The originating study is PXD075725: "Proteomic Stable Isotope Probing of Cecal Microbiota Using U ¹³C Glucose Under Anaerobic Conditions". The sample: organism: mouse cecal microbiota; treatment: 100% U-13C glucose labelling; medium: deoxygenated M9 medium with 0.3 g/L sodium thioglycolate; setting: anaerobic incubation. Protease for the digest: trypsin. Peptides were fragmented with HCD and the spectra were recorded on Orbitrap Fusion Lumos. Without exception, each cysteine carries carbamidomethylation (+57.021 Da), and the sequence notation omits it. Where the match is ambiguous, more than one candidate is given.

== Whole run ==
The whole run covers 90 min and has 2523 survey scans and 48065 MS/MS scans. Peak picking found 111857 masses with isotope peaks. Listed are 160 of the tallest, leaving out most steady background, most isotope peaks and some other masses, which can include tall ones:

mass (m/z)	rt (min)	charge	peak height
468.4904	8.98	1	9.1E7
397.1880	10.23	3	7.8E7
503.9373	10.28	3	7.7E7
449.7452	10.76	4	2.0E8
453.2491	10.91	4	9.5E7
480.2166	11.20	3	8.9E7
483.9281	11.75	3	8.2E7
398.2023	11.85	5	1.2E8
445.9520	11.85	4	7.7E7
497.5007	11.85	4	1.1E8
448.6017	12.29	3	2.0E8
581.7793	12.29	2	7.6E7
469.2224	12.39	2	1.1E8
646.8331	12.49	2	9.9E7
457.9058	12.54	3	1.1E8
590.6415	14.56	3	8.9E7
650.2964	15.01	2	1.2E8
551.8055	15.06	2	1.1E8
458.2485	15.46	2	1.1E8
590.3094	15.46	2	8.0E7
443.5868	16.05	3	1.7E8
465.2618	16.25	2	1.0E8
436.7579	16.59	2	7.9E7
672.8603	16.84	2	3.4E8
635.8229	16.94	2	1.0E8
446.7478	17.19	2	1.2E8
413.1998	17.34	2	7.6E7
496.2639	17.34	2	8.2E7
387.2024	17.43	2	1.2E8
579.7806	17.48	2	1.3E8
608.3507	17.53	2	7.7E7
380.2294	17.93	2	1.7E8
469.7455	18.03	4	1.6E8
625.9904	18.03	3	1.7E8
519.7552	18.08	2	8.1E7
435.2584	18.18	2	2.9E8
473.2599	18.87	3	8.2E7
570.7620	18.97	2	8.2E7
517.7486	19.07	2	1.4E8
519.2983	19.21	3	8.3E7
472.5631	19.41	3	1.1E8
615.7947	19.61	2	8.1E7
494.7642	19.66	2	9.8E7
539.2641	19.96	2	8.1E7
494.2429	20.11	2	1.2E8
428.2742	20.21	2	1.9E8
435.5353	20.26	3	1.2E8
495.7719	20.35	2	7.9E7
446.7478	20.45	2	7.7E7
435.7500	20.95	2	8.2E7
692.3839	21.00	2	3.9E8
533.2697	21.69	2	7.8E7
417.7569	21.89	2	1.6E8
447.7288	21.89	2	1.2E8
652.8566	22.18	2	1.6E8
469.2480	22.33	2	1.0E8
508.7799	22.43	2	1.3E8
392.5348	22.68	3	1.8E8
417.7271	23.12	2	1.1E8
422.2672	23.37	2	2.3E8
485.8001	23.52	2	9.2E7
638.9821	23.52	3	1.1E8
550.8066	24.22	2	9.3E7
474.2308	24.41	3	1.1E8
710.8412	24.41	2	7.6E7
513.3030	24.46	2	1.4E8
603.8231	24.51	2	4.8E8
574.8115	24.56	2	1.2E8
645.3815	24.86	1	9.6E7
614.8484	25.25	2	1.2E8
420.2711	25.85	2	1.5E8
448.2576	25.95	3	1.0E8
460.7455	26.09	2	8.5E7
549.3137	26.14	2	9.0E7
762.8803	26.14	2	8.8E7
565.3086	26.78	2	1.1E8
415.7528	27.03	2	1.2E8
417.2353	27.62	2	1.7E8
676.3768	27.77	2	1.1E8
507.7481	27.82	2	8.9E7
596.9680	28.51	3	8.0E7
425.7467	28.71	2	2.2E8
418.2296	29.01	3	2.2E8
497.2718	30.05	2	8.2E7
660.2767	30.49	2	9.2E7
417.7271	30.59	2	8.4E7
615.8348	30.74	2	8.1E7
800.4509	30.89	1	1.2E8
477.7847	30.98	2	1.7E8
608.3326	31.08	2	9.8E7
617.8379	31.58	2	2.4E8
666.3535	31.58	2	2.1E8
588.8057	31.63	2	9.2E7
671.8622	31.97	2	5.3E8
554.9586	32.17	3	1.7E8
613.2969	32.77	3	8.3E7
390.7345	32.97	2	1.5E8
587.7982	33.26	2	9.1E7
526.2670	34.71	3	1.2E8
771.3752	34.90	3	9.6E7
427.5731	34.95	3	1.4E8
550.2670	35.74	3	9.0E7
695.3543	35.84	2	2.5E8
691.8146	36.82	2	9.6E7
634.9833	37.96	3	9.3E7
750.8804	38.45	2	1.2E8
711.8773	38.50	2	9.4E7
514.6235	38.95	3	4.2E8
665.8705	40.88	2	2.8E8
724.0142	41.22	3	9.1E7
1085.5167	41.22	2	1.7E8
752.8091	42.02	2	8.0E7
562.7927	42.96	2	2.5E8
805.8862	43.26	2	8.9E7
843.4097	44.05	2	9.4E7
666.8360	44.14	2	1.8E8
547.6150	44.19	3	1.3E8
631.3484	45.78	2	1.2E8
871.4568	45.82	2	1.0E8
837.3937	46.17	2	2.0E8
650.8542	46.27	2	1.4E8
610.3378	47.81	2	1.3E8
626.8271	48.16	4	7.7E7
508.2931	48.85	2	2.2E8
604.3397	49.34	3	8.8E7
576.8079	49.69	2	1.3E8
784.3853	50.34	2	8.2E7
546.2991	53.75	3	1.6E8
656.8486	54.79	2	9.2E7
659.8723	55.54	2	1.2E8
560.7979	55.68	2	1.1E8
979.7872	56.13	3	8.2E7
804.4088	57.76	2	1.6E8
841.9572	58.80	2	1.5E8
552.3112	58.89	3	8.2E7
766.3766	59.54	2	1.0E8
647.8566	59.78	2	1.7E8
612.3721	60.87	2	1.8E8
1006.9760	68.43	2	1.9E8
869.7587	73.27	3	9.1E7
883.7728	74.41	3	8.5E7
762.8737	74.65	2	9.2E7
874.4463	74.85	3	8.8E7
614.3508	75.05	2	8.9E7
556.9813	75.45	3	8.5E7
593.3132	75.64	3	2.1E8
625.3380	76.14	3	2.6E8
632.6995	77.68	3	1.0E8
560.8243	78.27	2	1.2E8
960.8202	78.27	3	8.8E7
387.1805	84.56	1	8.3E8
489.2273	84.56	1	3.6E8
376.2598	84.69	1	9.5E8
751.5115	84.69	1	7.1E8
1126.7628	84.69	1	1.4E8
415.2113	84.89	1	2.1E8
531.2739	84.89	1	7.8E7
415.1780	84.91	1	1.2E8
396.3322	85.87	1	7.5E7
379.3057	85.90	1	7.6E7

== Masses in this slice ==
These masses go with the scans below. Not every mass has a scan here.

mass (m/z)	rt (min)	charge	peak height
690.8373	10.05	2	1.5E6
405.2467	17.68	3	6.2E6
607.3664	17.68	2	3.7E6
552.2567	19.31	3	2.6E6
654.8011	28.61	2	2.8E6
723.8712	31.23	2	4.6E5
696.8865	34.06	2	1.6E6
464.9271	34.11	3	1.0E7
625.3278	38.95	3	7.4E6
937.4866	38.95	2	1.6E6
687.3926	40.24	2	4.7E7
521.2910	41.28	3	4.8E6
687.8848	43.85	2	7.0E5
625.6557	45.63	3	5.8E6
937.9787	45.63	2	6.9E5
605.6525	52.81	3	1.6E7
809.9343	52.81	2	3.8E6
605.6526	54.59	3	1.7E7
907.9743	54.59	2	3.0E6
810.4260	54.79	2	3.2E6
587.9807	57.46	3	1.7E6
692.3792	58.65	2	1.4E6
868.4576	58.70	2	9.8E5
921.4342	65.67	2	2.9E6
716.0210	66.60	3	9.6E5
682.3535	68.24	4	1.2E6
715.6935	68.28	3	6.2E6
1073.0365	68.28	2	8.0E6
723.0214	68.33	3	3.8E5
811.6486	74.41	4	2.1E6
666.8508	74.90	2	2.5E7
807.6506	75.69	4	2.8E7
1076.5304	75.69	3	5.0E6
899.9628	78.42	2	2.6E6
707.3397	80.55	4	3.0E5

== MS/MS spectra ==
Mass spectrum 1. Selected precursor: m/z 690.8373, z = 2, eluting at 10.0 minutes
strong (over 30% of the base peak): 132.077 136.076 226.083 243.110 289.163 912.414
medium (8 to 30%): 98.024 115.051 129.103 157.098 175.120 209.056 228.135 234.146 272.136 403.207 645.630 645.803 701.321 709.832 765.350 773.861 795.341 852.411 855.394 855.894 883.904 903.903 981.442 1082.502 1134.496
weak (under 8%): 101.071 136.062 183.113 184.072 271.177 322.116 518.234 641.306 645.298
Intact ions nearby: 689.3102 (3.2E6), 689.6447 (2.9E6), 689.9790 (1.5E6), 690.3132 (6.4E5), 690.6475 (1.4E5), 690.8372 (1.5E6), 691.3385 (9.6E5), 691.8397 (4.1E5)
What each peak is: y2 +SK at 234.146, y7 at 852.411, y9 +TE at 1082.502, y12²⁺ +GAA at 641.306, b2 +VG at 157.098, b3 +A at 228.135, a2 at 129.103
Peptide candidates:
1. VGAATETEMKESK: 0.90

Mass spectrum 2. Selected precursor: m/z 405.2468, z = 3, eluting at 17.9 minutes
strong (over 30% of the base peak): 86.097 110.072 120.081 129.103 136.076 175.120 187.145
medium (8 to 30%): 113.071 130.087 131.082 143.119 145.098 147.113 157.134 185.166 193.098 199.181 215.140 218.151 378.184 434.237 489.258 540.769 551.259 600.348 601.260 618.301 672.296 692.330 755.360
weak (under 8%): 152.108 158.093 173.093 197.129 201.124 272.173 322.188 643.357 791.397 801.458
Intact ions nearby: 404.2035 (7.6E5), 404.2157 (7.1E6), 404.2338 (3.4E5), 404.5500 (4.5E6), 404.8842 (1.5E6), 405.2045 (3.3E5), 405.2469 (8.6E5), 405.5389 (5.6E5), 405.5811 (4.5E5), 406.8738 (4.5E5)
What each peak is: y1 +R at 175.120, y7 at 801.458, b2 +TI at 215.140, y1-NH3 at 158.093, b2-H2O at 197.129, a2 at 187.145, imm L/I at 86.097
Peptide candidates:
1. TIVVAVKDNVR: 0.70

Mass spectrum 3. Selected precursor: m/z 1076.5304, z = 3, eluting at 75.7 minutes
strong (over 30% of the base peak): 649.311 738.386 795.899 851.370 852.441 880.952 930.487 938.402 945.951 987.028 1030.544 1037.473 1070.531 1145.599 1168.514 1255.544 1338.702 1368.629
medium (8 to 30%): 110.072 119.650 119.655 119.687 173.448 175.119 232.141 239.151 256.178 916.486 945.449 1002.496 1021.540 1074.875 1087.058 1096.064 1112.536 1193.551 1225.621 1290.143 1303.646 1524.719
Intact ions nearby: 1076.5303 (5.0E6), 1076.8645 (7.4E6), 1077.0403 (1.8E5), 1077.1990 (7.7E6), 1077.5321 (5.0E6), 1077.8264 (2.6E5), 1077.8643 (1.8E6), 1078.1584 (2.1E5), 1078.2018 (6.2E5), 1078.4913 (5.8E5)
What each peak is: y1 +R at 175.119, y2 +G at 232.141, y6 at 649.311, y8 +SD at 851.370, y9 +S at 938.402, y10 +V at 1037.473, y11 +M at 1168.514, y12 +S at 1255.544, y13 +L at 1368.629, y15 +GV at 1524.719, y18²⁺ +HDL at 945.449, b2 +VR at 256.178, b10 at 1112.536, b11 +I at 1225.621, b12 +L at 1338.702, b13²⁺ +H at 738.386, b14²⁺ +D at 795.899, b15²⁺ +L at 852.441, b16²⁺ +G at 880.952, b17²⁺ +V at 930.487, b18²⁺ +L at 987.028, b19²⁺ +S at 1030.544, b20²⁺ +M at 1096.064, b21²⁺ +V at 1145.599, b24²⁺ +SSD at 1290.143, b2-NH3 at 239.151, b19-H2O²⁺ at 1021.540, b20-H2O²⁺ at 1087.058, parent-H2O³⁺ at 1070.531, imm H at 110.072, y18²⁺ iso1 at 945.951
Peptide candidates:
1. VRPETQSAENILHDLGVLSMVSSDSQAMGR: 0.99

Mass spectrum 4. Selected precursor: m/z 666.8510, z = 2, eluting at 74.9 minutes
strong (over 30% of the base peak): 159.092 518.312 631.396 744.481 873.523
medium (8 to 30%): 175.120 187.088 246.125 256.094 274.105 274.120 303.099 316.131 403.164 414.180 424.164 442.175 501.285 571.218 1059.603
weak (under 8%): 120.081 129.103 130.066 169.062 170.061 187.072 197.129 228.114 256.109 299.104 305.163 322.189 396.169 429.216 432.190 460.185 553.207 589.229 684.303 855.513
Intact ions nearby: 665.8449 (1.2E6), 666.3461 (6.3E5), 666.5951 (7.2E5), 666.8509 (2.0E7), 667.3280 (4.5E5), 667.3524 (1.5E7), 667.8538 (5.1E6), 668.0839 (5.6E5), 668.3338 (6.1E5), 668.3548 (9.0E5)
What each peak is: y1 +R at 175.120, y2 +F at 322.189, y4 +PV at 518.312, y5 +L at 631.396, y6 +I at 744.481, y7 +E at 873.523, y8 +W at 1059.603, b2 +EG at 187.072, b3 +S at 274.105, b4 +W at 460.185, b5 +E at 589.229, y2-NH3 at 305.163, y4-NH3 at 501.285, y7-H2O at 855.513, b2-H2O at 169.062, b3-H2O at 256.094, b4-H2O at 442.175, b5-H2O at 571.218, b6-H2O at 684.303, a4 at 432.190, internal-PV at 197.129, internal-SW-CO at 246.125, internal-SW-H2O at 256.109, internal-SW at 274.120, internal-WE at 316.131, internal-SWE at 403.164, internal-WEI at 429.216, imm F at 120.081, imm W at 159.092
Peptide candidates:
1. EGSWEILPVFR: 0.99

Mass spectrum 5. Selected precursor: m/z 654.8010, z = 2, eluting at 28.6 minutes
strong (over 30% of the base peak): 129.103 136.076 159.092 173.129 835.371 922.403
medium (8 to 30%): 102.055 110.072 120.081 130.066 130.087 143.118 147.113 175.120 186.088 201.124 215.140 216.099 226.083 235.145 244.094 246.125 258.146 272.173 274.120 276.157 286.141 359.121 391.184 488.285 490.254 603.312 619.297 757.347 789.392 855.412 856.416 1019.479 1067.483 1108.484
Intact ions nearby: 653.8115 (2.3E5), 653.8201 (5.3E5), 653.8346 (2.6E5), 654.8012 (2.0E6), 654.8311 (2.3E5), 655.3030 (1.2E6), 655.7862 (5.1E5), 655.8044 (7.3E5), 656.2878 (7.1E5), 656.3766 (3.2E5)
What each peak is: y1 +K at 147.113, y2 +E at 276.157, y3 +D at 391.184, y4 +V at 490.254, y5 +E at 619.297, y7 +SE at 835.371, y8 +S at 922.403, y9 +W at 1108.484, b2 +LS at 201.124, y1-H2O at 129.103, y1-NH3 at 130.087, y2-H2O at 258.146, a2 at 173.129, internal-SW-CO at 246.125, internal-SW at 274.120, imm E at 102.055, imm W at 159.092
Peptide candidates:
1. LSWSSEEVDEK: 0.99

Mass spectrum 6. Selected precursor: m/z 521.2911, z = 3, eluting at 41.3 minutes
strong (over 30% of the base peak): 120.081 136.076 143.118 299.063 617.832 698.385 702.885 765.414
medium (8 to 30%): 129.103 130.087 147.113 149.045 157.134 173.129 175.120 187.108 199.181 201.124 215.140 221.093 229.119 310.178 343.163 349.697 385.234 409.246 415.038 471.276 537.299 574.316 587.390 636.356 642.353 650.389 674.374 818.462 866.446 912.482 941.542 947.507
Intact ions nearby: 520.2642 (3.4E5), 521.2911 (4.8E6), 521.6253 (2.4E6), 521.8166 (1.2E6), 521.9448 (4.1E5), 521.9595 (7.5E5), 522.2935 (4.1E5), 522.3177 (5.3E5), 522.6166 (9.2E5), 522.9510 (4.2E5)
What each peak is: y1 +K at 147.113, y2 +Y at 310.178, y3 +V at 409.246, y4 +Q at 537.299, y5 +L at 650.389, y6 +D at 765.414, b6 at 698.385, b6²⁺ at 349.697, b8 +VD at 912.482, y1-H2O at 129.103, y1-NH3 at 130.087, a2 at 199.181, internal-DL-CO at 201.124, internal-DL at 229.119, imm Y at 136.076
Peptide candidates:
1. LLRAEDVDLQVYK: 0.99

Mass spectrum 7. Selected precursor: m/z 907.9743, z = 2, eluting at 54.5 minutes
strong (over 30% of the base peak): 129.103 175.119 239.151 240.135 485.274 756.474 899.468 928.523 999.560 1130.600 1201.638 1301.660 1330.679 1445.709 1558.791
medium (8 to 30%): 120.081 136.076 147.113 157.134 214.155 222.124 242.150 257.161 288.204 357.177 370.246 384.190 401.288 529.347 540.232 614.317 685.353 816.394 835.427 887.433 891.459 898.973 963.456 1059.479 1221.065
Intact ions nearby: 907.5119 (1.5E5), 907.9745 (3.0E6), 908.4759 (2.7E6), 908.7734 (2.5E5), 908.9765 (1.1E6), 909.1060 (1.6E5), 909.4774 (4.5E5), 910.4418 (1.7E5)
What each peak is: y1 +R at 175.119, y2 +L at 288.204, y3 +L at 401.288, y5 +GA at 529.347, y7 +NI at 756.474, y9 +GD at 928.523, y10 +A at 999.560, y11 +M at 1130.600, y12 +A at 1201.638, y13 +E at 1330.679, y14 +D at 1445.709, y15 +L at 1558.791, b2 +KQ at 257.161, b3 +L at 370.246, b4 +D at 485.274, b5 +E at 614.317, b6 +A at 685.353, b7 +M at 816.394, b8 +A at 887.433, b10 +GD at 1059.479, b2-H2O at 239.151, b2-NH3 at 240.135, parent-H2O²⁺ at 898.973, parent-NH3²⁺ at 899.468, internal-QL-CO at 214.155, internal-QL at 242.150, internal-QLD at 357.177
Peptide candidates:
1. KQLDEAMAGDNIGALLR: 0.99

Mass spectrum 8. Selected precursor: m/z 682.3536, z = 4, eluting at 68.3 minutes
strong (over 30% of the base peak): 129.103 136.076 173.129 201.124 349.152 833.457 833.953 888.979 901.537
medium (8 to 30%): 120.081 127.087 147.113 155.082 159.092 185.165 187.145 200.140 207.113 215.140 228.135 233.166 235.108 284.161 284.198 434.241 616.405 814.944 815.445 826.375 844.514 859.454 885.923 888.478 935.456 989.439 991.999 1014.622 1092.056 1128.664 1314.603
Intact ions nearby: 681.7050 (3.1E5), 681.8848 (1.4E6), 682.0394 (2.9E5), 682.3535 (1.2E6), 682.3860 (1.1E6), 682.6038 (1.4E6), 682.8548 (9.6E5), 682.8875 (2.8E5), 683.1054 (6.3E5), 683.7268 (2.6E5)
What each peak is: y1 +K at 147.113, y6 at 826.375, y7 +Y at 989.439, y10 +PDL at 1314.603, y14²⁺ at 885.923, y15²⁺ +V at 935.456, y16²⁺ +L at 991.999, y18²⁺ +SI at 1092.056, b2 +LS at 201.124, y1-H2O at 129.103, b3-H2O at 284.161, a2 at 173.129, internal-LVA at 284.198, imm Y at 136.076
Peptide candidates:
1. LSTLESILVAEKQPDLYTDYYHK: 0.90

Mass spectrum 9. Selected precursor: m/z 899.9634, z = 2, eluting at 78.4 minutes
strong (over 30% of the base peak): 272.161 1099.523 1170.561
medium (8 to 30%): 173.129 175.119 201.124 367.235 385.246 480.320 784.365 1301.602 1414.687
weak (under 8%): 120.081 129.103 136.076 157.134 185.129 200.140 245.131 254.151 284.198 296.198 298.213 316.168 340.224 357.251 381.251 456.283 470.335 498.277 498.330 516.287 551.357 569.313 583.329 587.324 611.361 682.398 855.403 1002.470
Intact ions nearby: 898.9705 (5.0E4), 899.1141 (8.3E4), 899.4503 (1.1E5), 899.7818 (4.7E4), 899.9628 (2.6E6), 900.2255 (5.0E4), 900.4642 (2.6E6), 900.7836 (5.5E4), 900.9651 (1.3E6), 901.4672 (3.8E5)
What each peak is: y1 +R at 175.119, y6 at 784.365, y7 +A at 855.403, y8 +F at 1002.470, y9 +P at 1099.523, y10 +A at 1170.561, y11 +M at 1301.602, y12 +L at 1414.687, b2 +TV at 201.124, b3 +A at 272.161, b4 +L at 385.246, b5 +L at 498.330, b3-H2O at 254.151, b4-H2O at 367.235, b5-H2O at 480.320, b6-H2O at 611.361, b7-H2O at 682.398, a2 at 173.129, a4 at 357.251, a5 at 470.335, internal-AL-CO at 157.134, internal-AL at 185.129, internal-LM at 245.131, internal-VAL at 284.198, internal-ALL at 298.213, internal-LMA at 316.168, imm F at 120.081, imm Y at 136.076
Peptide candidates:
1. TVALLMAPFAPFYSDR: 0.99

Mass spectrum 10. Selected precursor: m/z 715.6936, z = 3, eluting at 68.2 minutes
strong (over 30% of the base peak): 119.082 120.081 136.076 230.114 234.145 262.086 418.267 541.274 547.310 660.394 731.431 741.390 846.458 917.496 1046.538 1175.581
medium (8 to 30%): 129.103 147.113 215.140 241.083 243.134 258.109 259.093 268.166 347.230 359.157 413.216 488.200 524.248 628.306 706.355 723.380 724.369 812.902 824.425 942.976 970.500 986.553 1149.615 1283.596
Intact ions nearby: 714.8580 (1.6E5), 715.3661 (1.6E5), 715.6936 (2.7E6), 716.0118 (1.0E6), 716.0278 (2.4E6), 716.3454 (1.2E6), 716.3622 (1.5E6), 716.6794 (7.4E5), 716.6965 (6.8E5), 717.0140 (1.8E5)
What each peak is: y1 +K at 147.113, y2 +S at 234.145, y3 +I at 347.230, y4 +A at 418.267, y5 +E at 547.310, y6 +L at 660.394, y7 +A at 731.431, y8 +D at 846.458, y9 +A at 917.496, y10 +E at 1046.538, y11 +E at 1175.581, b4 at 413.216, b5 +Q at 541.274, b6 +S at 628.306, b7 +I at 741.390, b9 +TQ at 970.500, y1-H2O at 129.103, b5-NH3 at 524.248, b7-H2O at 723.380, b7-NH3 at 724.369, b8-H2O at 824.425, internal-IT at 215.140, internal-TQ at 230.114, internal-EE-H2O at 241.083, internal-LE at 243.134, internal-QE at 258.109, internal-EE at 259.093, internal-TQE at 359.157, internal-TQEE at 488.200
Peptide candidates:
1. LGQNQSITQEEADALEAISK: 0.99

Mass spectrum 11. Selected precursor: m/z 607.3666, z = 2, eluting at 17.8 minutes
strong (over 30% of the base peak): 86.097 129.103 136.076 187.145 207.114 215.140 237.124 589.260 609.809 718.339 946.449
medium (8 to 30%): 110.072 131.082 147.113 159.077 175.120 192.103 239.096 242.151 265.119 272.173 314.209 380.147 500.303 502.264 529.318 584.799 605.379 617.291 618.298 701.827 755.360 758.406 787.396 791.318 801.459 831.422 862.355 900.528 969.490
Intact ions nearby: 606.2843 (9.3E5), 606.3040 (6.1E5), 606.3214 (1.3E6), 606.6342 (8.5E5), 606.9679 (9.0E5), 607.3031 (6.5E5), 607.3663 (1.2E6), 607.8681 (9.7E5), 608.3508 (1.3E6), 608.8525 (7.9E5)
What each peak is: y1 +R at 175.120, y7 at 801.459, y8 +V at 900.528, y9²⁺ +V at 500.303, b2 +TI at 215.140, b3 +V at 314.209, a2 at 187.145, imm L/I at 86.097
Peptide candidates:
1. TIVVAVKDNVR: 0.90

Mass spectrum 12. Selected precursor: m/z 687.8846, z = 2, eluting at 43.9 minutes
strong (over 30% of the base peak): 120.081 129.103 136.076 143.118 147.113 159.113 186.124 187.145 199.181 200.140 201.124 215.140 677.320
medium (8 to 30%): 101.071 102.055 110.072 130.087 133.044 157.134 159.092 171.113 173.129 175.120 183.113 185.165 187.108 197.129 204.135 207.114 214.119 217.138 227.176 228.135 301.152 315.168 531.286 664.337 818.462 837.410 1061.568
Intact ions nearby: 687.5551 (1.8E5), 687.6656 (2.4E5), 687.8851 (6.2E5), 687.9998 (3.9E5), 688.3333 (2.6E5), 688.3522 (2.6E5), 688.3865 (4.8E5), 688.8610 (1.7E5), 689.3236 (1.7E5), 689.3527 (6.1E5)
What each peak is: y1 +K at 147.113, y10 at 1061.568, y10²⁺ at 531.286, b2 +LL at 227.176, y1-H2O at 129.103, y1-NH3 at 130.087, a2 at 199.181, internal-AVG at 228.135, imm Q at 101.071, imm Y at 136.076
Peptide candidates:
1. LLSPN[Deamidated]AQLAVGYK: 0.25
2. LLSPNAQ[Deamidated]LAVGYK: 0.10

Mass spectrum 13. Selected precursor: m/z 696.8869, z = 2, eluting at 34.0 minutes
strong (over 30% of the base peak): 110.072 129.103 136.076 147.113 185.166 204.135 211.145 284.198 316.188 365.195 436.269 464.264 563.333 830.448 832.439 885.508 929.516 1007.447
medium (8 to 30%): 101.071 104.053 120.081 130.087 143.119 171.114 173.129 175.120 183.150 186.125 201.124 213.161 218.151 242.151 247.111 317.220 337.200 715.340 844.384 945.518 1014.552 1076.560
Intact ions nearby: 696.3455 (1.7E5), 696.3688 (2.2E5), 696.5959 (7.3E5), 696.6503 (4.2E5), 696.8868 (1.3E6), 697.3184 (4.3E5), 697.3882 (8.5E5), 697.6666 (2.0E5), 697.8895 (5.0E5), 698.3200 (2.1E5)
What each peak is: y1 +K at 147.113, y2 +G at 204.135, y3 +I at 317.220, y8 at 830.448, y9 +V at 929.516, b4 at 365.195, b5 +V at 464.264, b6 +V at 563.333, b9 +PGD at 832.439, b10 +I at 945.518, b11 +M at 1076.560, y1-NH3 at 130.087, y2-H2O at 186.125, a2 at 129.103, a4 at 337.200, a5 at 436.269, internal-IG-CO at 143.119, internal-IG at 171.114, imm M at 104.053, imm H at 110.072
Peptide candidates:
1. VGAHVVPGDIMIGK: 0.99

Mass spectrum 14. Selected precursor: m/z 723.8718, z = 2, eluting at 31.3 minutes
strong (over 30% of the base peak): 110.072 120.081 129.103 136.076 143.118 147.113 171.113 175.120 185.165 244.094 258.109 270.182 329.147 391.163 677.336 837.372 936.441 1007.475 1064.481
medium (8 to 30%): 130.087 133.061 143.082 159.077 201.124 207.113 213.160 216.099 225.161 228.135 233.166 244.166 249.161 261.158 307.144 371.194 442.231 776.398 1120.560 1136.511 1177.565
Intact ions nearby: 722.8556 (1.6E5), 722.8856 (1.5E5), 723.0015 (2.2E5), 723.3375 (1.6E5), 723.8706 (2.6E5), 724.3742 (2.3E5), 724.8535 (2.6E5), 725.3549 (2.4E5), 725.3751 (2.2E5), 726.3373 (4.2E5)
What each peak is: y1 +R at 175.120, y11 at 1064.481, y12 +I at 1177.565, b2 +VA at 171.113, b3 +V at 270.182, a2 at 143.118, internal-IGG at 228.135
Peptide candidates:
1. VAVIGGGNTAMDSVR: 0.90

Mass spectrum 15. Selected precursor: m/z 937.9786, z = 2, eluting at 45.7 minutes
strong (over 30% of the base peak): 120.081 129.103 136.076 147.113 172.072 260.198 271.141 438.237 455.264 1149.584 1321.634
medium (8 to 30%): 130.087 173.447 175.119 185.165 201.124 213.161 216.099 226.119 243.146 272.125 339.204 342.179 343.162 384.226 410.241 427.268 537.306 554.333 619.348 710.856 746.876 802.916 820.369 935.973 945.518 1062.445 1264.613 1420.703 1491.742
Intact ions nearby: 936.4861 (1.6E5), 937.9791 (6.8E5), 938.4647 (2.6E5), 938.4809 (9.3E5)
What each peak is: y1 +K at 147.113, y2 +L at 260.198, y5 +EMV at 619.348, y10 at 1149.584, y11 +N[Deamidated] at 1264.613, y12 +G at 1321.634, y13 +V at 1420.703, y13²⁺ at 710.856, y14 +A at 1491.742, y15²⁺ +L at 802.916, b2 +GN at 172.072, b3 +V at 271.141, b4 +L at 384.226, b5 +A at 455.264, b6 +V at 554.333, y1-H2O at 129.103, y1-NH3 at 130.087, b5-NH3 at 438.237, b6-NH3 at 537.306, a3 at 243.146, a5 at 427.268, internal-VL-CO at 185.165, internal-VL at 213.161, internal-VGN[Deamidated] at 272.125, internal-AVGN[Deamidated] at 343.162
Peptide candidates:
1. GNVLAVGN[Deamidated]GTKDEEMVLK: 0.98

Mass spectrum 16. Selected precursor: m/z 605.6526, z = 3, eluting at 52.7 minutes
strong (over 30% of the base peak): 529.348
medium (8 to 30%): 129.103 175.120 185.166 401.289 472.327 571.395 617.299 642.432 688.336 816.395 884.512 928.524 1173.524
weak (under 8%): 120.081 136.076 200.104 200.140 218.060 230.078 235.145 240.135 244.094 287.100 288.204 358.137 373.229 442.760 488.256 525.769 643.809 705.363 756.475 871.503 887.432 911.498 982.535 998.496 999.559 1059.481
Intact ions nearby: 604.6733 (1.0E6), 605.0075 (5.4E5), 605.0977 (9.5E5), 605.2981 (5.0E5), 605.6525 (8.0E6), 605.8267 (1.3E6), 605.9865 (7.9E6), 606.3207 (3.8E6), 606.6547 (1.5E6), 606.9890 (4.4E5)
Same neutral mass as scan 7, at another charge, but 2 min earlier. Recurring here: scan 7's b10, y1, y2, y3, y5, y7, y9 and y10.
What each peak is: y1 +R at 175.120, y2 +L at 288.204, y3 +L at 401.289, y4 +A at 472.327, y5 +G at 529.348, y6 +I at 642.432, y7 +N at 756.475, y8 +D at 871.503, y9 +G at 928.524, y10 +A at 999.559, b7 at 816.395, b8 +A at 887.432, b10 +GD at 1059.481, b11 +N at 1173.524, b12²⁺ +I at 643.809, y9-NH3 at 911.498, y10-NH3 at 982.535, b2-NH3 at 240.135, internal-DN at 230.078, internal-AGD at 244.094, internal-GDN at 287.100, internal-AGDN at 358.137
Peptide candidates:
1. KQLDEAMAGDNIGALLR: 0.99

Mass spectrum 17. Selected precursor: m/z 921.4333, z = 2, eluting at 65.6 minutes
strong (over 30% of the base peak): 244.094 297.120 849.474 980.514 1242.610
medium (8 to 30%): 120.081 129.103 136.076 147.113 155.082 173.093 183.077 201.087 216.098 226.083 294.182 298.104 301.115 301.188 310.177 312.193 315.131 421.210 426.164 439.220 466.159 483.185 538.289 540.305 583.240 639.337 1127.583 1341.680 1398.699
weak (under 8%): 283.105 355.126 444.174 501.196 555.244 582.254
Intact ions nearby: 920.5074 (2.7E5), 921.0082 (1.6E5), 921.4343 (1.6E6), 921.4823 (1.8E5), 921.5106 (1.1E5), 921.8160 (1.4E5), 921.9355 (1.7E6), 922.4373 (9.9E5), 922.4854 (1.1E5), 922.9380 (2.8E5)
What each peak is: y1 +K at 147.113, y2 +Y at 310.177, y3 +E at 439.220, y4 +V at 538.289, y5 +T at 639.337, y7 +PL at 849.474, y8 +M at 980.514, y9 +F at 1127.583, y10 +D at 1242.610, y11 +V at 1341.680, y12 +G at 1398.699, b2 +EA at 201.087, b3 +N at 315.131, b4 +E at 444.174, b5 +G at 501.196, y1-H2O at 129.103, y3-H2O at 421.210, b2-H2O at 183.077, b3-H2O at 297.120, b3-NH3 at 298.104, b4-H2O at 426.164, b5-H2O at 483.185, b6-H2O at 582.254, b6-NH3 at 583.240, a2 at 173.093, internal-NE-CO at 216.098, internal-NE-H2O at 226.083, internal-NE at 244.094, internal-NEG-H2O at 283.105, internal-PLT-H2O at 294.182, internal-NEG at 301.115, internal-PLT at 312.193, internal-PLTVE at 540.305, imm F at 120.081, imm Y at 136.076
Peptide candidates:
1. EANEGVDFMPLTVEYK: 0.99

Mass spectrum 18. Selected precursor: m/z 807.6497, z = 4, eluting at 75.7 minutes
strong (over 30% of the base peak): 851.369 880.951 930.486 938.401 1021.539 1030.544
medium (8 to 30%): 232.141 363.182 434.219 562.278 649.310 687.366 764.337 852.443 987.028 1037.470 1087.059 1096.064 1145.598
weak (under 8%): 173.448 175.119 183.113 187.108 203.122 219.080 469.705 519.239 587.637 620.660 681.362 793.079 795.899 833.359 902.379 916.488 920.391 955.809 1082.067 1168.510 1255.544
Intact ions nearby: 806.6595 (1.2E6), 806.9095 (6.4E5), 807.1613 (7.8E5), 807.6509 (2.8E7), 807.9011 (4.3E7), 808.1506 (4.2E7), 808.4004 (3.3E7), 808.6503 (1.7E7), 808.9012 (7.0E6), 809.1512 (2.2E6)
The same neutral mass as scan 3, at another charge and at about the same time. The peaks in common include that scan's y1, y2, y6, y8, y9, y10, y11 and y12.
What each peak is: y1 +R at 175.119, y2 +G at 232.141, y3 +M at 363.182, y4 +A at 434.219, y5 +Q at 562.278, y6 +S at 649.310, y7 +D at 764.337, y8 +S at 851.369, y9 +S at 938.401, y9²⁺ at 469.705, y10 +V at 1037.470, y10²⁺ at 519.239, y11 +M at 1168.510, y12 +S at 1255.544, b14²⁺ at 795.899, b15²⁺ +L at 852.443, b16²⁺ +G at 880.951, b16³⁺ at 587.637, b17²⁺ +V at 930.486, b17³⁺ at 620.660, b18²⁺ +L at 987.028, b19²⁺ +S at 1030.544, b19³⁺ at 687.366, b20²⁺ +M at 1096.064, b21²⁺ +V at 1145.598, b22³⁺ +S at 793.079, b27³⁺ at 955.809, y8-H2O at 833.359, y9-H2O at 920.391, b19-H2O²⁺ at 1021.539, b20-H2O²⁺ at 1087.059, internal-VS at 187.108, internal-SM at 219.080
Peptide candidates:
1. VRPETQSAENILHDLGVLSMVSSDSQAMGR: 0.99

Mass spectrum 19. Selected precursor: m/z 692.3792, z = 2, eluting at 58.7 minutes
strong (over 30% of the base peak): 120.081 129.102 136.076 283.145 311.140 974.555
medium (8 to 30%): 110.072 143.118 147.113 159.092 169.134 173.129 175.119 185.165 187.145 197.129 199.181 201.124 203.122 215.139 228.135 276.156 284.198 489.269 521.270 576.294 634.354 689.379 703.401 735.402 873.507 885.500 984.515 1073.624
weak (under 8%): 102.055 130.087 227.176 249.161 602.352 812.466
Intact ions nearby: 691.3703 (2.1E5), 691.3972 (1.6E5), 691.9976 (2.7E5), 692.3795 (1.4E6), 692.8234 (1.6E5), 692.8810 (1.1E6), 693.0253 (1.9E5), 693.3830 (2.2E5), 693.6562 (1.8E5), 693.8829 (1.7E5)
What each peak is: y2 +KE at 276.156, y5 +GGV at 489.269, y6 +L at 602.352, y7 +T at 703.401, y9 +GL at 873.507, y10 +T at 974.555, y11 +V at 1073.624, b2 +YF at 311.140, a2 at 283.145, internal-VT-CO at 173.129, internal-LT-CO at 187.145, internal-LT-H2O at 197.129, internal-VT at 201.124, internal-LT at 215.139, internal-LGG at 228.135, imm E at 102.055, imm F at 120.081, imm Y at 136.076
Peptide candidates:
1. YFVTGLTLGGVKE: 0.99

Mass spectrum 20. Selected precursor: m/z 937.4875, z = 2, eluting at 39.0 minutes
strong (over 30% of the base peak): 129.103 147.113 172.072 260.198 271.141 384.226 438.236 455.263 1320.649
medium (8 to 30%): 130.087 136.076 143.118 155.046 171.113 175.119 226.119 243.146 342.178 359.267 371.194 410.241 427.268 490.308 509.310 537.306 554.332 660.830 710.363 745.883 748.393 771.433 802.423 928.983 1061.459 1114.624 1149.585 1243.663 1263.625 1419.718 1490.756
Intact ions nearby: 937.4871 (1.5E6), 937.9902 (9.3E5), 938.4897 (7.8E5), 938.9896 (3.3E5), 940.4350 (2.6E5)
Compared with scan 15, the neutral mass is about 0.98 Da lighter. Shared peaks include that scan's b2, b3, b4, b5, b6, y1, y2 and y10. Moved by the same mass, divided by the ion's charge: that scan's y11 to 1263.625, y12 to 1320.649, y13 to 1419.718, y13²⁺ to 710.363, y14 to 1490.756.
What each peak is: y1 +K at 147.113, y2 +L at 260.198, y3 +V at 359.267, y4 +M at 490.308, y6 +EE at 748.393, y10 at 1149.585, y11 +N at 1263.625, y12 +G at 1320.649, y12²⁺ at 660.830, y13 +V at 1419.718, y13²⁺ at 710.363, y14 +A at 1490.756, y14²⁺ at 745.883, y15²⁺ +L at 802.423, b2 +GN at 172.072, b3 +V at 271.141, b4 +L at 384.226, b5 +A at 455.263, b6 +V at 554.332, y1-H2O at 129.103, y1-NH3 at 130.087, b2-NH3 at 155.046, b5-NH3 at 438.236, b6-NH3 at 537.306, a3 at 243.146, a5 at 427.268, parent-NH3²⁺ at 928.983, internal-AV-CO at 143.118, internal-AV at 171.113, internal-AVGN at 342.178
Peptide candidates:
1. GNVLAVGNGTKDEEMVLK: 0.99

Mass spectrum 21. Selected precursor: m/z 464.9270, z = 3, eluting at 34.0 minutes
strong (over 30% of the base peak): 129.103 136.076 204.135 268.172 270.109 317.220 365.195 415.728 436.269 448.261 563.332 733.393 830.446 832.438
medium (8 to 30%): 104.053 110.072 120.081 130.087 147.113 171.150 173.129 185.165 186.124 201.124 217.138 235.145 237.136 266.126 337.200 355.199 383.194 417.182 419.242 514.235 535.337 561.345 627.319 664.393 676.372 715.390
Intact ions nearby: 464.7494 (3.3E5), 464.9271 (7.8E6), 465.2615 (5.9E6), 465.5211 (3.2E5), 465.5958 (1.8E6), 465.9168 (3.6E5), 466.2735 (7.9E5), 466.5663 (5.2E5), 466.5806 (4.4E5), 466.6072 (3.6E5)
Same neutral mass as scan 13, at another charge and at about the same time. The peaks in common include that scan's b4, b6, b9, y1, y2, y3 and y8.
What each peak is: y1 +K at 147.113, y2 +G at 204.135, y3 +I at 317.220, y4 +M at 448.261, y5 +I at 561.345, y6 +D at 676.372, y7 +G at 733.393, y8 +P at 830.446, y8²⁺ at 415.728, b4 at 365.195, b6 +VV at 563.332, b9 +PGD at 832.438, y1-NH3 at 130.087, y2-H2O at 186.124, y7-H2O at 715.390, a2 at 129.103, a4 at 337.200, a6 at 535.337, internal-HV at 237.136, internal-GAH at 266.126, internal-PGD at 270.109, internal-PGDI at 383.194, internal-GDIM at 417.182, internal-PGDIM at 514.235, internal-PGDIMI at 627.319, imm M at 104.053, imm H at 110.072
Peptide candidates:
1. VGAHVVPGDIMIGK: 0.99

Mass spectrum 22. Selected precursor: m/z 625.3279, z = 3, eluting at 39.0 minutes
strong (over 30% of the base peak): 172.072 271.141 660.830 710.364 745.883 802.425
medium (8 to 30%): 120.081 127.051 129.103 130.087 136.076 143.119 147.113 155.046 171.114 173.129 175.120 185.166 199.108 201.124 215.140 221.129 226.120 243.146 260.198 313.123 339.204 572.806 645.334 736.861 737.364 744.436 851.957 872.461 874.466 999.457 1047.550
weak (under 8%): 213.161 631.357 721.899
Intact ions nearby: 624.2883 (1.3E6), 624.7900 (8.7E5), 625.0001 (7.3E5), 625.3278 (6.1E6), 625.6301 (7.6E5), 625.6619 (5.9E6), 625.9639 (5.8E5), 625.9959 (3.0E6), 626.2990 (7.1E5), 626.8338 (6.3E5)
Same neutral mass as scan 20, at another charge and at about the same time. Recurring here: that scan's b2, b3, y1, y2, y12²⁺, y13²⁺, y14²⁺ and y15²⁺.
What each peak is: y1 +K at 147.113, y2 +L at 260.198, y12²⁺ at 660.830, y13²⁺ +V at 710.364, y14²⁺ +A at 745.883, y15²⁺ +L at 802.425, y16²⁺ +V at 851.957, b2 +GN at 172.072, b3 +V at 271.141, y1-H2O at 129.103, y1-NH3 at 130.087, y14-NH3²⁺ at 737.364, b2-NH3 at 155.046, a3 at 243.146, internal-AV-CO at 143.119, internal-AV at 171.114, internal-VL-CO at 185.166, internal-VL at 213.161
Peptide candidates:
1. GNVLAVGNGTKDEEMVLK: 0.90

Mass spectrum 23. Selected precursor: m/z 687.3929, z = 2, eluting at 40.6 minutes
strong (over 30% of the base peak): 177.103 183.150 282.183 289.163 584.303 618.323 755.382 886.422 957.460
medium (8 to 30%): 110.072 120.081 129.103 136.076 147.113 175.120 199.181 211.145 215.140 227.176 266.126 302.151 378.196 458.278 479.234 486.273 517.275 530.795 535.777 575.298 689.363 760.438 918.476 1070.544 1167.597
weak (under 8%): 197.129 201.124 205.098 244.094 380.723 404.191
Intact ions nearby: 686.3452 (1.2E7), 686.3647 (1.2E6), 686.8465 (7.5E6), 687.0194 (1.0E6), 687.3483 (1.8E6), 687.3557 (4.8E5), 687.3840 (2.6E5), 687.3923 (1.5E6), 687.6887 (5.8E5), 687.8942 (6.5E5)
What each peak is: y1 +K at 147.113, y10²⁺ at 530.795, b2 +LL at 227.176, y1-H2O at 129.103, a2 at 199.181, imm Y at 136.076
Peptide candidates:
1. LLSPNAQLAVGYK: 0.90
Looks chimeric with: GFPIAMHTLDGGR, charge 2, m/z 686.35; its peaks: y1 at 175.120, b2 at 205.098, y3 at 289.163, b3 at 302.151, y4 at 404.191, b5 at 486.273, y5 at 517.275, y6 at 618.323, y7 at 755.382, y8 at 886.422, y9 at 957.460, y10 at 1070.544, y11 at 1167.597

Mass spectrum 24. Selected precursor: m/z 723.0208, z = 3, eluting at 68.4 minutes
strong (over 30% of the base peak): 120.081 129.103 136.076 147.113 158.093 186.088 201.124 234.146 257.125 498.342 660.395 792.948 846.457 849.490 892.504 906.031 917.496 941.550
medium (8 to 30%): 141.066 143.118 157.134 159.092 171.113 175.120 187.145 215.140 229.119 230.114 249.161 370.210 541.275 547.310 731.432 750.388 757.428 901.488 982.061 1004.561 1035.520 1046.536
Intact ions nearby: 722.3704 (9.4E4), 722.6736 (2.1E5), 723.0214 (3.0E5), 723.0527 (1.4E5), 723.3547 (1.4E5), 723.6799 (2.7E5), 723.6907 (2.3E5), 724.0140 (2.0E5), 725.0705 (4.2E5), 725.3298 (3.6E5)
Relative to scan 10, the neutral mass is about 21.98 Da heavier. Recurring here: scan 10's y1, y2, y5, y6, y7, y8, y9 and y10.
What each peak is: y1 +K at 147.113, y2 +S at 234.146, y5 +EAI at 547.310, y6 +L at 660.395, y7 +A at 731.432, y8 +D at 846.457, y9 +A at 917.496, y10 +E at 1046.536, b2 +LG at 171.113, b5 +QNQ at 541.275, y1-H2O at 129.103, y4-NH3²⁺ at 201.124, a2 at 143.118
Peptide candidates:
1. LGQNQSITQEEADALEAISK, carrying a sodium ion in place of a proton (+21.982 Da) at an undetermined site: 0.90

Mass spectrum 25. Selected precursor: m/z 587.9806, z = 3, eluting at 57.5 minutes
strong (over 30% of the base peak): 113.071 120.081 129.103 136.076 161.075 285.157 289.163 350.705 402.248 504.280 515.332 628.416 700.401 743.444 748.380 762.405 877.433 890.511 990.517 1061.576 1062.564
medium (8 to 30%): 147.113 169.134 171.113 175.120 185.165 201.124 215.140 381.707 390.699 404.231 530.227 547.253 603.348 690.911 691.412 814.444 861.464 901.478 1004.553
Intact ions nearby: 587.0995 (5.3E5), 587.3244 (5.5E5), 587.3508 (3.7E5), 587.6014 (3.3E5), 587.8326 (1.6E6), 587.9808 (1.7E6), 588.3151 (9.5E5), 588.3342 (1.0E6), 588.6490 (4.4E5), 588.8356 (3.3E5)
What each peak is: y1 +R at 175.120, y4 +DLT at 504.280, y5 +V at 603.348, y6 +P at 700.401, y6²⁺ at 350.705, y7 +N at 814.444, y8 +S at 901.478, b5 at 748.380, b6 +L at 861.464, imm Y at 136.076
Peptide candidates:
1. LREWYLSNPVDLTR: 0.99
Looks chimeric with: IGNFDIIIGGR, charge 2, m/z 587.83; its peaks: b2 at 171.113, b3 at 285.157, y3 at 289.163, y4 at 402.248, y5 at 515.332, b5 at 547.253, y6 at 628.416, y7 at 743.444, y8 at 890.511, y9 at 1004.553, y10 at 1061.576

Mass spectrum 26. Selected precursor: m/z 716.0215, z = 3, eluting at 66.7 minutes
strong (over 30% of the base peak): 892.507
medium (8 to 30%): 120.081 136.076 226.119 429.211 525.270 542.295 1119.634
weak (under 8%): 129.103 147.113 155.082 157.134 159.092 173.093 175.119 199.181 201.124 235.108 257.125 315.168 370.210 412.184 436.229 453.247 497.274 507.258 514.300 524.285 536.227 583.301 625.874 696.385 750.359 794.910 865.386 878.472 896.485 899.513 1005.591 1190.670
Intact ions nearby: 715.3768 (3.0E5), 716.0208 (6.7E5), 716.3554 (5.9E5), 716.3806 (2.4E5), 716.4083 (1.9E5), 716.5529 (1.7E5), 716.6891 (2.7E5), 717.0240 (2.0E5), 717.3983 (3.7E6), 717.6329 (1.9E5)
What each peak is: y1 +R at 175.119, y4 +SNC at 536.227, y6 +TL at 750.359, y7 +D at 865.386, b11-NH3²⁺ at 583.301, imm F at 120.081, imm W at 159.092
Peptide candidates:
1. VSLGLWHNFGAVDTLSNCR: 0.60

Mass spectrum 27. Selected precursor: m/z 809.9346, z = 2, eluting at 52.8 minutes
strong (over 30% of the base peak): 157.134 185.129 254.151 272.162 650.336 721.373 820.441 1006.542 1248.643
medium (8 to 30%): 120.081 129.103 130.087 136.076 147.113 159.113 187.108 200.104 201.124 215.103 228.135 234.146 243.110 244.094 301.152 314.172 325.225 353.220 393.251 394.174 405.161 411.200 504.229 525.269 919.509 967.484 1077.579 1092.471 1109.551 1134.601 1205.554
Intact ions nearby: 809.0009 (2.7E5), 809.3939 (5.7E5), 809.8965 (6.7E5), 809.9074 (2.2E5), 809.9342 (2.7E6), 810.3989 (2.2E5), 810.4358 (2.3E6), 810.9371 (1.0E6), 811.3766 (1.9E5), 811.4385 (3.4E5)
What each peak is: y1 +K at 147.113, y3 +FV at 393.251, y5 +PC at 650.336, y6 +A at 721.373, y7 +V at 820.441, y8 +V at 919.509, y9 +S at 1006.542, y10 +A at 1077.579, y11 +G at 1134.601, y12 +N at 1248.643, b2 +AL at 185.129, b3 +S at 272.162, y1-H2O at 129.103, y1-NH3 at 130.087, b3-H2O at 254.151, b4-H2O at 353.220, b6-NH3 at 525.269, a2 at 157.134, internal-SV-CO at 159.113, internal-SV at 187.108, internal-LS at 201.124, internal-NGA at 243.110, internal-SVN at 301.152, internal-PCF at 405.161, internal-PCFV at 504.229, imm F at 120.081
Peptide candidates:
1. ALSVNGASVVAPCFVK: 0.99

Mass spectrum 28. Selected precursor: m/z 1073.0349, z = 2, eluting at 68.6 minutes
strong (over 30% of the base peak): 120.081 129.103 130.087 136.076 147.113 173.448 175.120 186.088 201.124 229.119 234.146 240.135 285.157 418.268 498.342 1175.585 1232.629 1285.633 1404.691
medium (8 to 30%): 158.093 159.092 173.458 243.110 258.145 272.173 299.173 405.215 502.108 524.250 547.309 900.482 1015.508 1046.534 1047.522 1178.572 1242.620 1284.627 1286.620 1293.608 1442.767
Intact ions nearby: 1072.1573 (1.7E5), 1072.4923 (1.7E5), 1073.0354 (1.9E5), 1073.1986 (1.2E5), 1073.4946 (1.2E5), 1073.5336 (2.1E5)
Same neutral mass as scan 10, in a different charge state and at about the same time. The peaks in common include scan 10's y1, y2, y4, y5, y10 and y11.
What each peak is: y1 +K at 147.113, y2 +S at 234.146, y4 +AI at 418.268, y5 +E at 547.309, y10 at 1046.534, y11 +E at 1175.585, y13 +TQ at 1404.691, b3 +LGQ at 299.173, y1-H2O at 129.103, y1-NH3 at 130.087, y12-H2O at 1285.633, y12-NH3 at 1286.620, b5-NH3 at 524.250
Peptide candidates:
1. LGQNQSITQEEADALEAISK: 0.90

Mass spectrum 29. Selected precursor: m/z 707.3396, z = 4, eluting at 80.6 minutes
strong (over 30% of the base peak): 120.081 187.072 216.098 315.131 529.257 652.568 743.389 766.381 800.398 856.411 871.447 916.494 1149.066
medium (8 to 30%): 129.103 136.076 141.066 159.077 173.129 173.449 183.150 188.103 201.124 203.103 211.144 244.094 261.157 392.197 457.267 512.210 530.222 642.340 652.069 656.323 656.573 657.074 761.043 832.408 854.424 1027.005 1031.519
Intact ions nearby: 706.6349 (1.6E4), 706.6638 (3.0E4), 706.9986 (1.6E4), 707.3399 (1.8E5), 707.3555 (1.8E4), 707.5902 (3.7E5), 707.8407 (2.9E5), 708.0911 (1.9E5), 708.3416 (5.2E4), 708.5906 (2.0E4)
What each peak is: y2 +NK at 261.157, y3 +M at 392.197, y4 +H at 529.257, y5 +I at 642.340, y6 +T at 743.389, y7 +Q at 871.447, y14²⁺ at 856.411, y17²⁺ +DII at 1027.005, y19²⁺ +PF at 1149.066, y19³⁺ at 766.381, b2 +AD at 187.072, b3 +Q at 315.131, b5 +NT at 530.222, y1-H2O at 129.103, y7-NH3 at 854.424, b5-H2O at 512.210, a2 at 159.077, internal-NT-CO at 188.103, internal-NT at 216.098, internal-DQ at 244.094, imm F at 120.081
Peptide candidates:
1. ADQNTPFDIIHMVMDNLQTIHMNK: 0.90

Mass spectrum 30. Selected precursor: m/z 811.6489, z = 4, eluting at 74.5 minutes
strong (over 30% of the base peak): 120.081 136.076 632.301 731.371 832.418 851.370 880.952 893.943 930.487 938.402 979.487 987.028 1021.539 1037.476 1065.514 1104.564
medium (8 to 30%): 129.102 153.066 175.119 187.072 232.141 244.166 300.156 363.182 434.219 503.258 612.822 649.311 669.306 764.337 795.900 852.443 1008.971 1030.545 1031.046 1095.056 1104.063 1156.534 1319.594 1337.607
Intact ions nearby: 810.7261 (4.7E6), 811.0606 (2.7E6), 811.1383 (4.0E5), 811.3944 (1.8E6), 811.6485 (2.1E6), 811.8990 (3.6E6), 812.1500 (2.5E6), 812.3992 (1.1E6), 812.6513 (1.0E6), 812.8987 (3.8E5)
Compared with scan 18, the neutral mass is about 16.00 Da heavier. Shared peaks include scan 18's y2, y3, y4, y6, y7, y8, y9 and y10. Shifted by that mass, divided by the ion's charge: that scan's b20²⁺ to 1104.063.
What each peak is: y1 +R at 175.119, y2 +G at 232.141, y3 +M at 363.182, y4 +A at 434.219, y6 +SQ at 649.311, y7 +D at 764.337, y8 +S at 851.370, y9 +S at 938.402, y10 +V at 1037.476, b14²⁺ at 795.900, b15²⁺ +L at 852.443, b16²⁺ +G at 880.952, b17²⁺ +V at 930.487, b18²⁺ +L at 987.028, b19²⁺ +S at 1030.545, b20²⁺ +M[Oxidation] at 1104.063, b2-NH3²⁺ at 120.081, b19-H2O²⁺ at 1021.539, b20-H2O²⁺ at 1095.056, b19²⁺ iso1 at 1031.046, b20²⁺ iso1 at 1104.564
Peptide candidates:
1. VRPETQSAENILHDLGVLSM[Oxidation]VSSDSQAMGR: 0.99
Looks chimeric with: EGILDDPRYDYIFTVEDVNR, charge 3, m/z 810.39; its peaks: b2 at 187.072, b3 at 300.156, y4 at 503.258, y5 at 632.301, y6 at 731.371, y7 at 832.418, y8 at 979.487, b11 at 1337.607

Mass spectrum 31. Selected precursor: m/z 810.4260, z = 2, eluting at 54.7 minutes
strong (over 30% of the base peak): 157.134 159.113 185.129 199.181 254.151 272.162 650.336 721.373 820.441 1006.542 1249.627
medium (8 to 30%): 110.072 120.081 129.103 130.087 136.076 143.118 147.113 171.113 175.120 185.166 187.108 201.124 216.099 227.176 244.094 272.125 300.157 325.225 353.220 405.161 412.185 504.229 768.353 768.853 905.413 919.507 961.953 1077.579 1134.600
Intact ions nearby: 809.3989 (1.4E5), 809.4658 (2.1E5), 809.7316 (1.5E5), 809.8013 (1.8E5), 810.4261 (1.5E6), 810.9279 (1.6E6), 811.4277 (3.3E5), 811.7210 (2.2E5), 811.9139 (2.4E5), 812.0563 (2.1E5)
Relative to scan 27, the neutral mass is about 0.98 Da heavier. The peaks in common include scan 27's y1, y5, y6, y7, y8, y9, y10 and y11. Shifted by that mass: scan 27's y12 to 1249.627.
What each peak is: y1 +K at 147.113, y5 at 650.336, y6 +A at 721.373, y7 +V at 820.441, y8 +V at 919.507, y9 +S at 1006.542, y10 +A at 1077.579, y11 +G at 1134.600, y12 +N[Deamidated] at 1249.627, b2 +AL at 185.129, b3 +S at 272.162, y1-H2O at 129.103, y1-NH3 at 130.087, b3-H2O at 254.151, b4-H2O at 353.220, a2 at 157.134, internal-VA-CO at 143.118, internal-SV-CO at 159.113, internal-VA at 171.113, internal-SV at 187.108, internal-LS at 201.124, internal-GAS at 216.099, internal-N[Deamidated]GA at 244.094, internal-VN[Deamidated]G at 272.125, internal-PCF at 405.161, internal-PCFV at 504.229, imm F at 120.081
Peptide candidates:
1. ALSVN[Deamidated]GASVVAPCFVK: 0.99

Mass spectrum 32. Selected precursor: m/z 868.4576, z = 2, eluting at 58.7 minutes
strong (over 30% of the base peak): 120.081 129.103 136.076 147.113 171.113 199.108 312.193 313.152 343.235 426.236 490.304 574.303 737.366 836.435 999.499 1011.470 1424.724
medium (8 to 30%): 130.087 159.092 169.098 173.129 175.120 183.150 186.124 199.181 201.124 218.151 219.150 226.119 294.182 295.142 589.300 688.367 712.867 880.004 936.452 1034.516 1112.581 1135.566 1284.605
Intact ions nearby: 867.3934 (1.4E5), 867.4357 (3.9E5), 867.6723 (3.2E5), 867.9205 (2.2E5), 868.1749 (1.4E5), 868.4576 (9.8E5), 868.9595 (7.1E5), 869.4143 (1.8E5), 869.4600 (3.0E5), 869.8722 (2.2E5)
What each peak is: y1 +K at 147.113, y2 +A at 218.151, y6 at 574.303, y7 +Y at 737.366, y8 +V at 836.435, y9 +Y at 999.499, y10 +L at 1112.581, y13 +PTN at 1424.724, y13²⁺ at 712.867, b2 +TP at 199.108, b3 +I at 312.193, y1-H2O at 129.103, y1-NH3 at 130.087, y2-NH3 at 201.124, b3-H2O at 294.182, a2 at 171.113, internal-PA at 169.098, internal-PAG at 226.119, internal-PTN-H2O at 295.142, internal-PTN at 313.152, internal-IPTN at 426.236, internal-PTNLY at 589.300, internal-PTNLYV at 688.367, imm Y at 136.076
Peptide candidates:
1. TPIPTNLYVYPAGMAK: 0.99

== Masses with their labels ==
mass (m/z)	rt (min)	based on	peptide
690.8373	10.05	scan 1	VGAATETEMKESK
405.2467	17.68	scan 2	TIVVAVKDNVR (uncertain)
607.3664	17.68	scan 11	TIVVAVKDNVR
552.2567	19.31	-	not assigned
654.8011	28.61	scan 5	LSWSSEEVDEK
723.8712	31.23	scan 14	VAVIGGGNTAMDSVR
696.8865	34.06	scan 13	VGAHVVPGDIMIGK
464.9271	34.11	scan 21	VGAHVVPGDIMIGK
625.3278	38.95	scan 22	GNVLAVGNGTKDEEMVLK
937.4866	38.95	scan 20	GNVLAVGNGTKDEEMVLK
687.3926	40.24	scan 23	LLSPNAQLAVGYK
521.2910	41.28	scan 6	LLRAEDVDLQVYK
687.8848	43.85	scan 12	LLSPN[Deamidated]AQLAVGYK (only a guess)
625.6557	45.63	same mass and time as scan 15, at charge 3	GNVLAVGN[Deamidated]GTKDEEMVLK
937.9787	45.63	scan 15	GNVLAVGN[Deamidated]GTKDEEMVLK
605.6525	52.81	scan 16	KQLDEAMAGDNIGALLR
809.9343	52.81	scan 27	ALSVNGASVVAPCFVK
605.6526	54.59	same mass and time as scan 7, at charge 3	KQLDEAMAGDNIGALLR
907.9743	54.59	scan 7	KQLDEAMAGDNIGALLR
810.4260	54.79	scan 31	ALSVN[Deamidated]GASVVAPCFVK
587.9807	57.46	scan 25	LREWYLSNPVDLTR
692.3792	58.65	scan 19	YFVTGLTLGGVKE
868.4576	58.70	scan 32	TPIPTNLYVYPAGMAK
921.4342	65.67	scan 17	EANEGVDFMPLTVEYK
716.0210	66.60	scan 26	VSLGLWHNFGAVDTLSNCR (uncertain)
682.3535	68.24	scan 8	LSTLESILVAEKQPDLYTDYYHK
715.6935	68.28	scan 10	LGQNQSITQEEADALEAISK
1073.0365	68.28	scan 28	LGQNQSITQEEADALEAISK
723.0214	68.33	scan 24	LGQNQSITQEEADALEAISK and a sodium ion in place of a proton (+21.982 Da), position not fixed by the fragments
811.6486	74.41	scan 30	VRPETQSAENILHDLGVLSM[Oxidation]VSSDSQAMGR
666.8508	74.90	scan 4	EGSWEILPVFR
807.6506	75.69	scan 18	VRPETQSAENILHDLGVLSMVSSDSQAMGR
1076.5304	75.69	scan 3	VRPETQSAENILHDLGVLSMVSSDSQAMGR
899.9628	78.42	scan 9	TVALLMAPFAPFYSDR
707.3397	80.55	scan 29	ADQNTPFDIIHMVMDNLQTIHMNK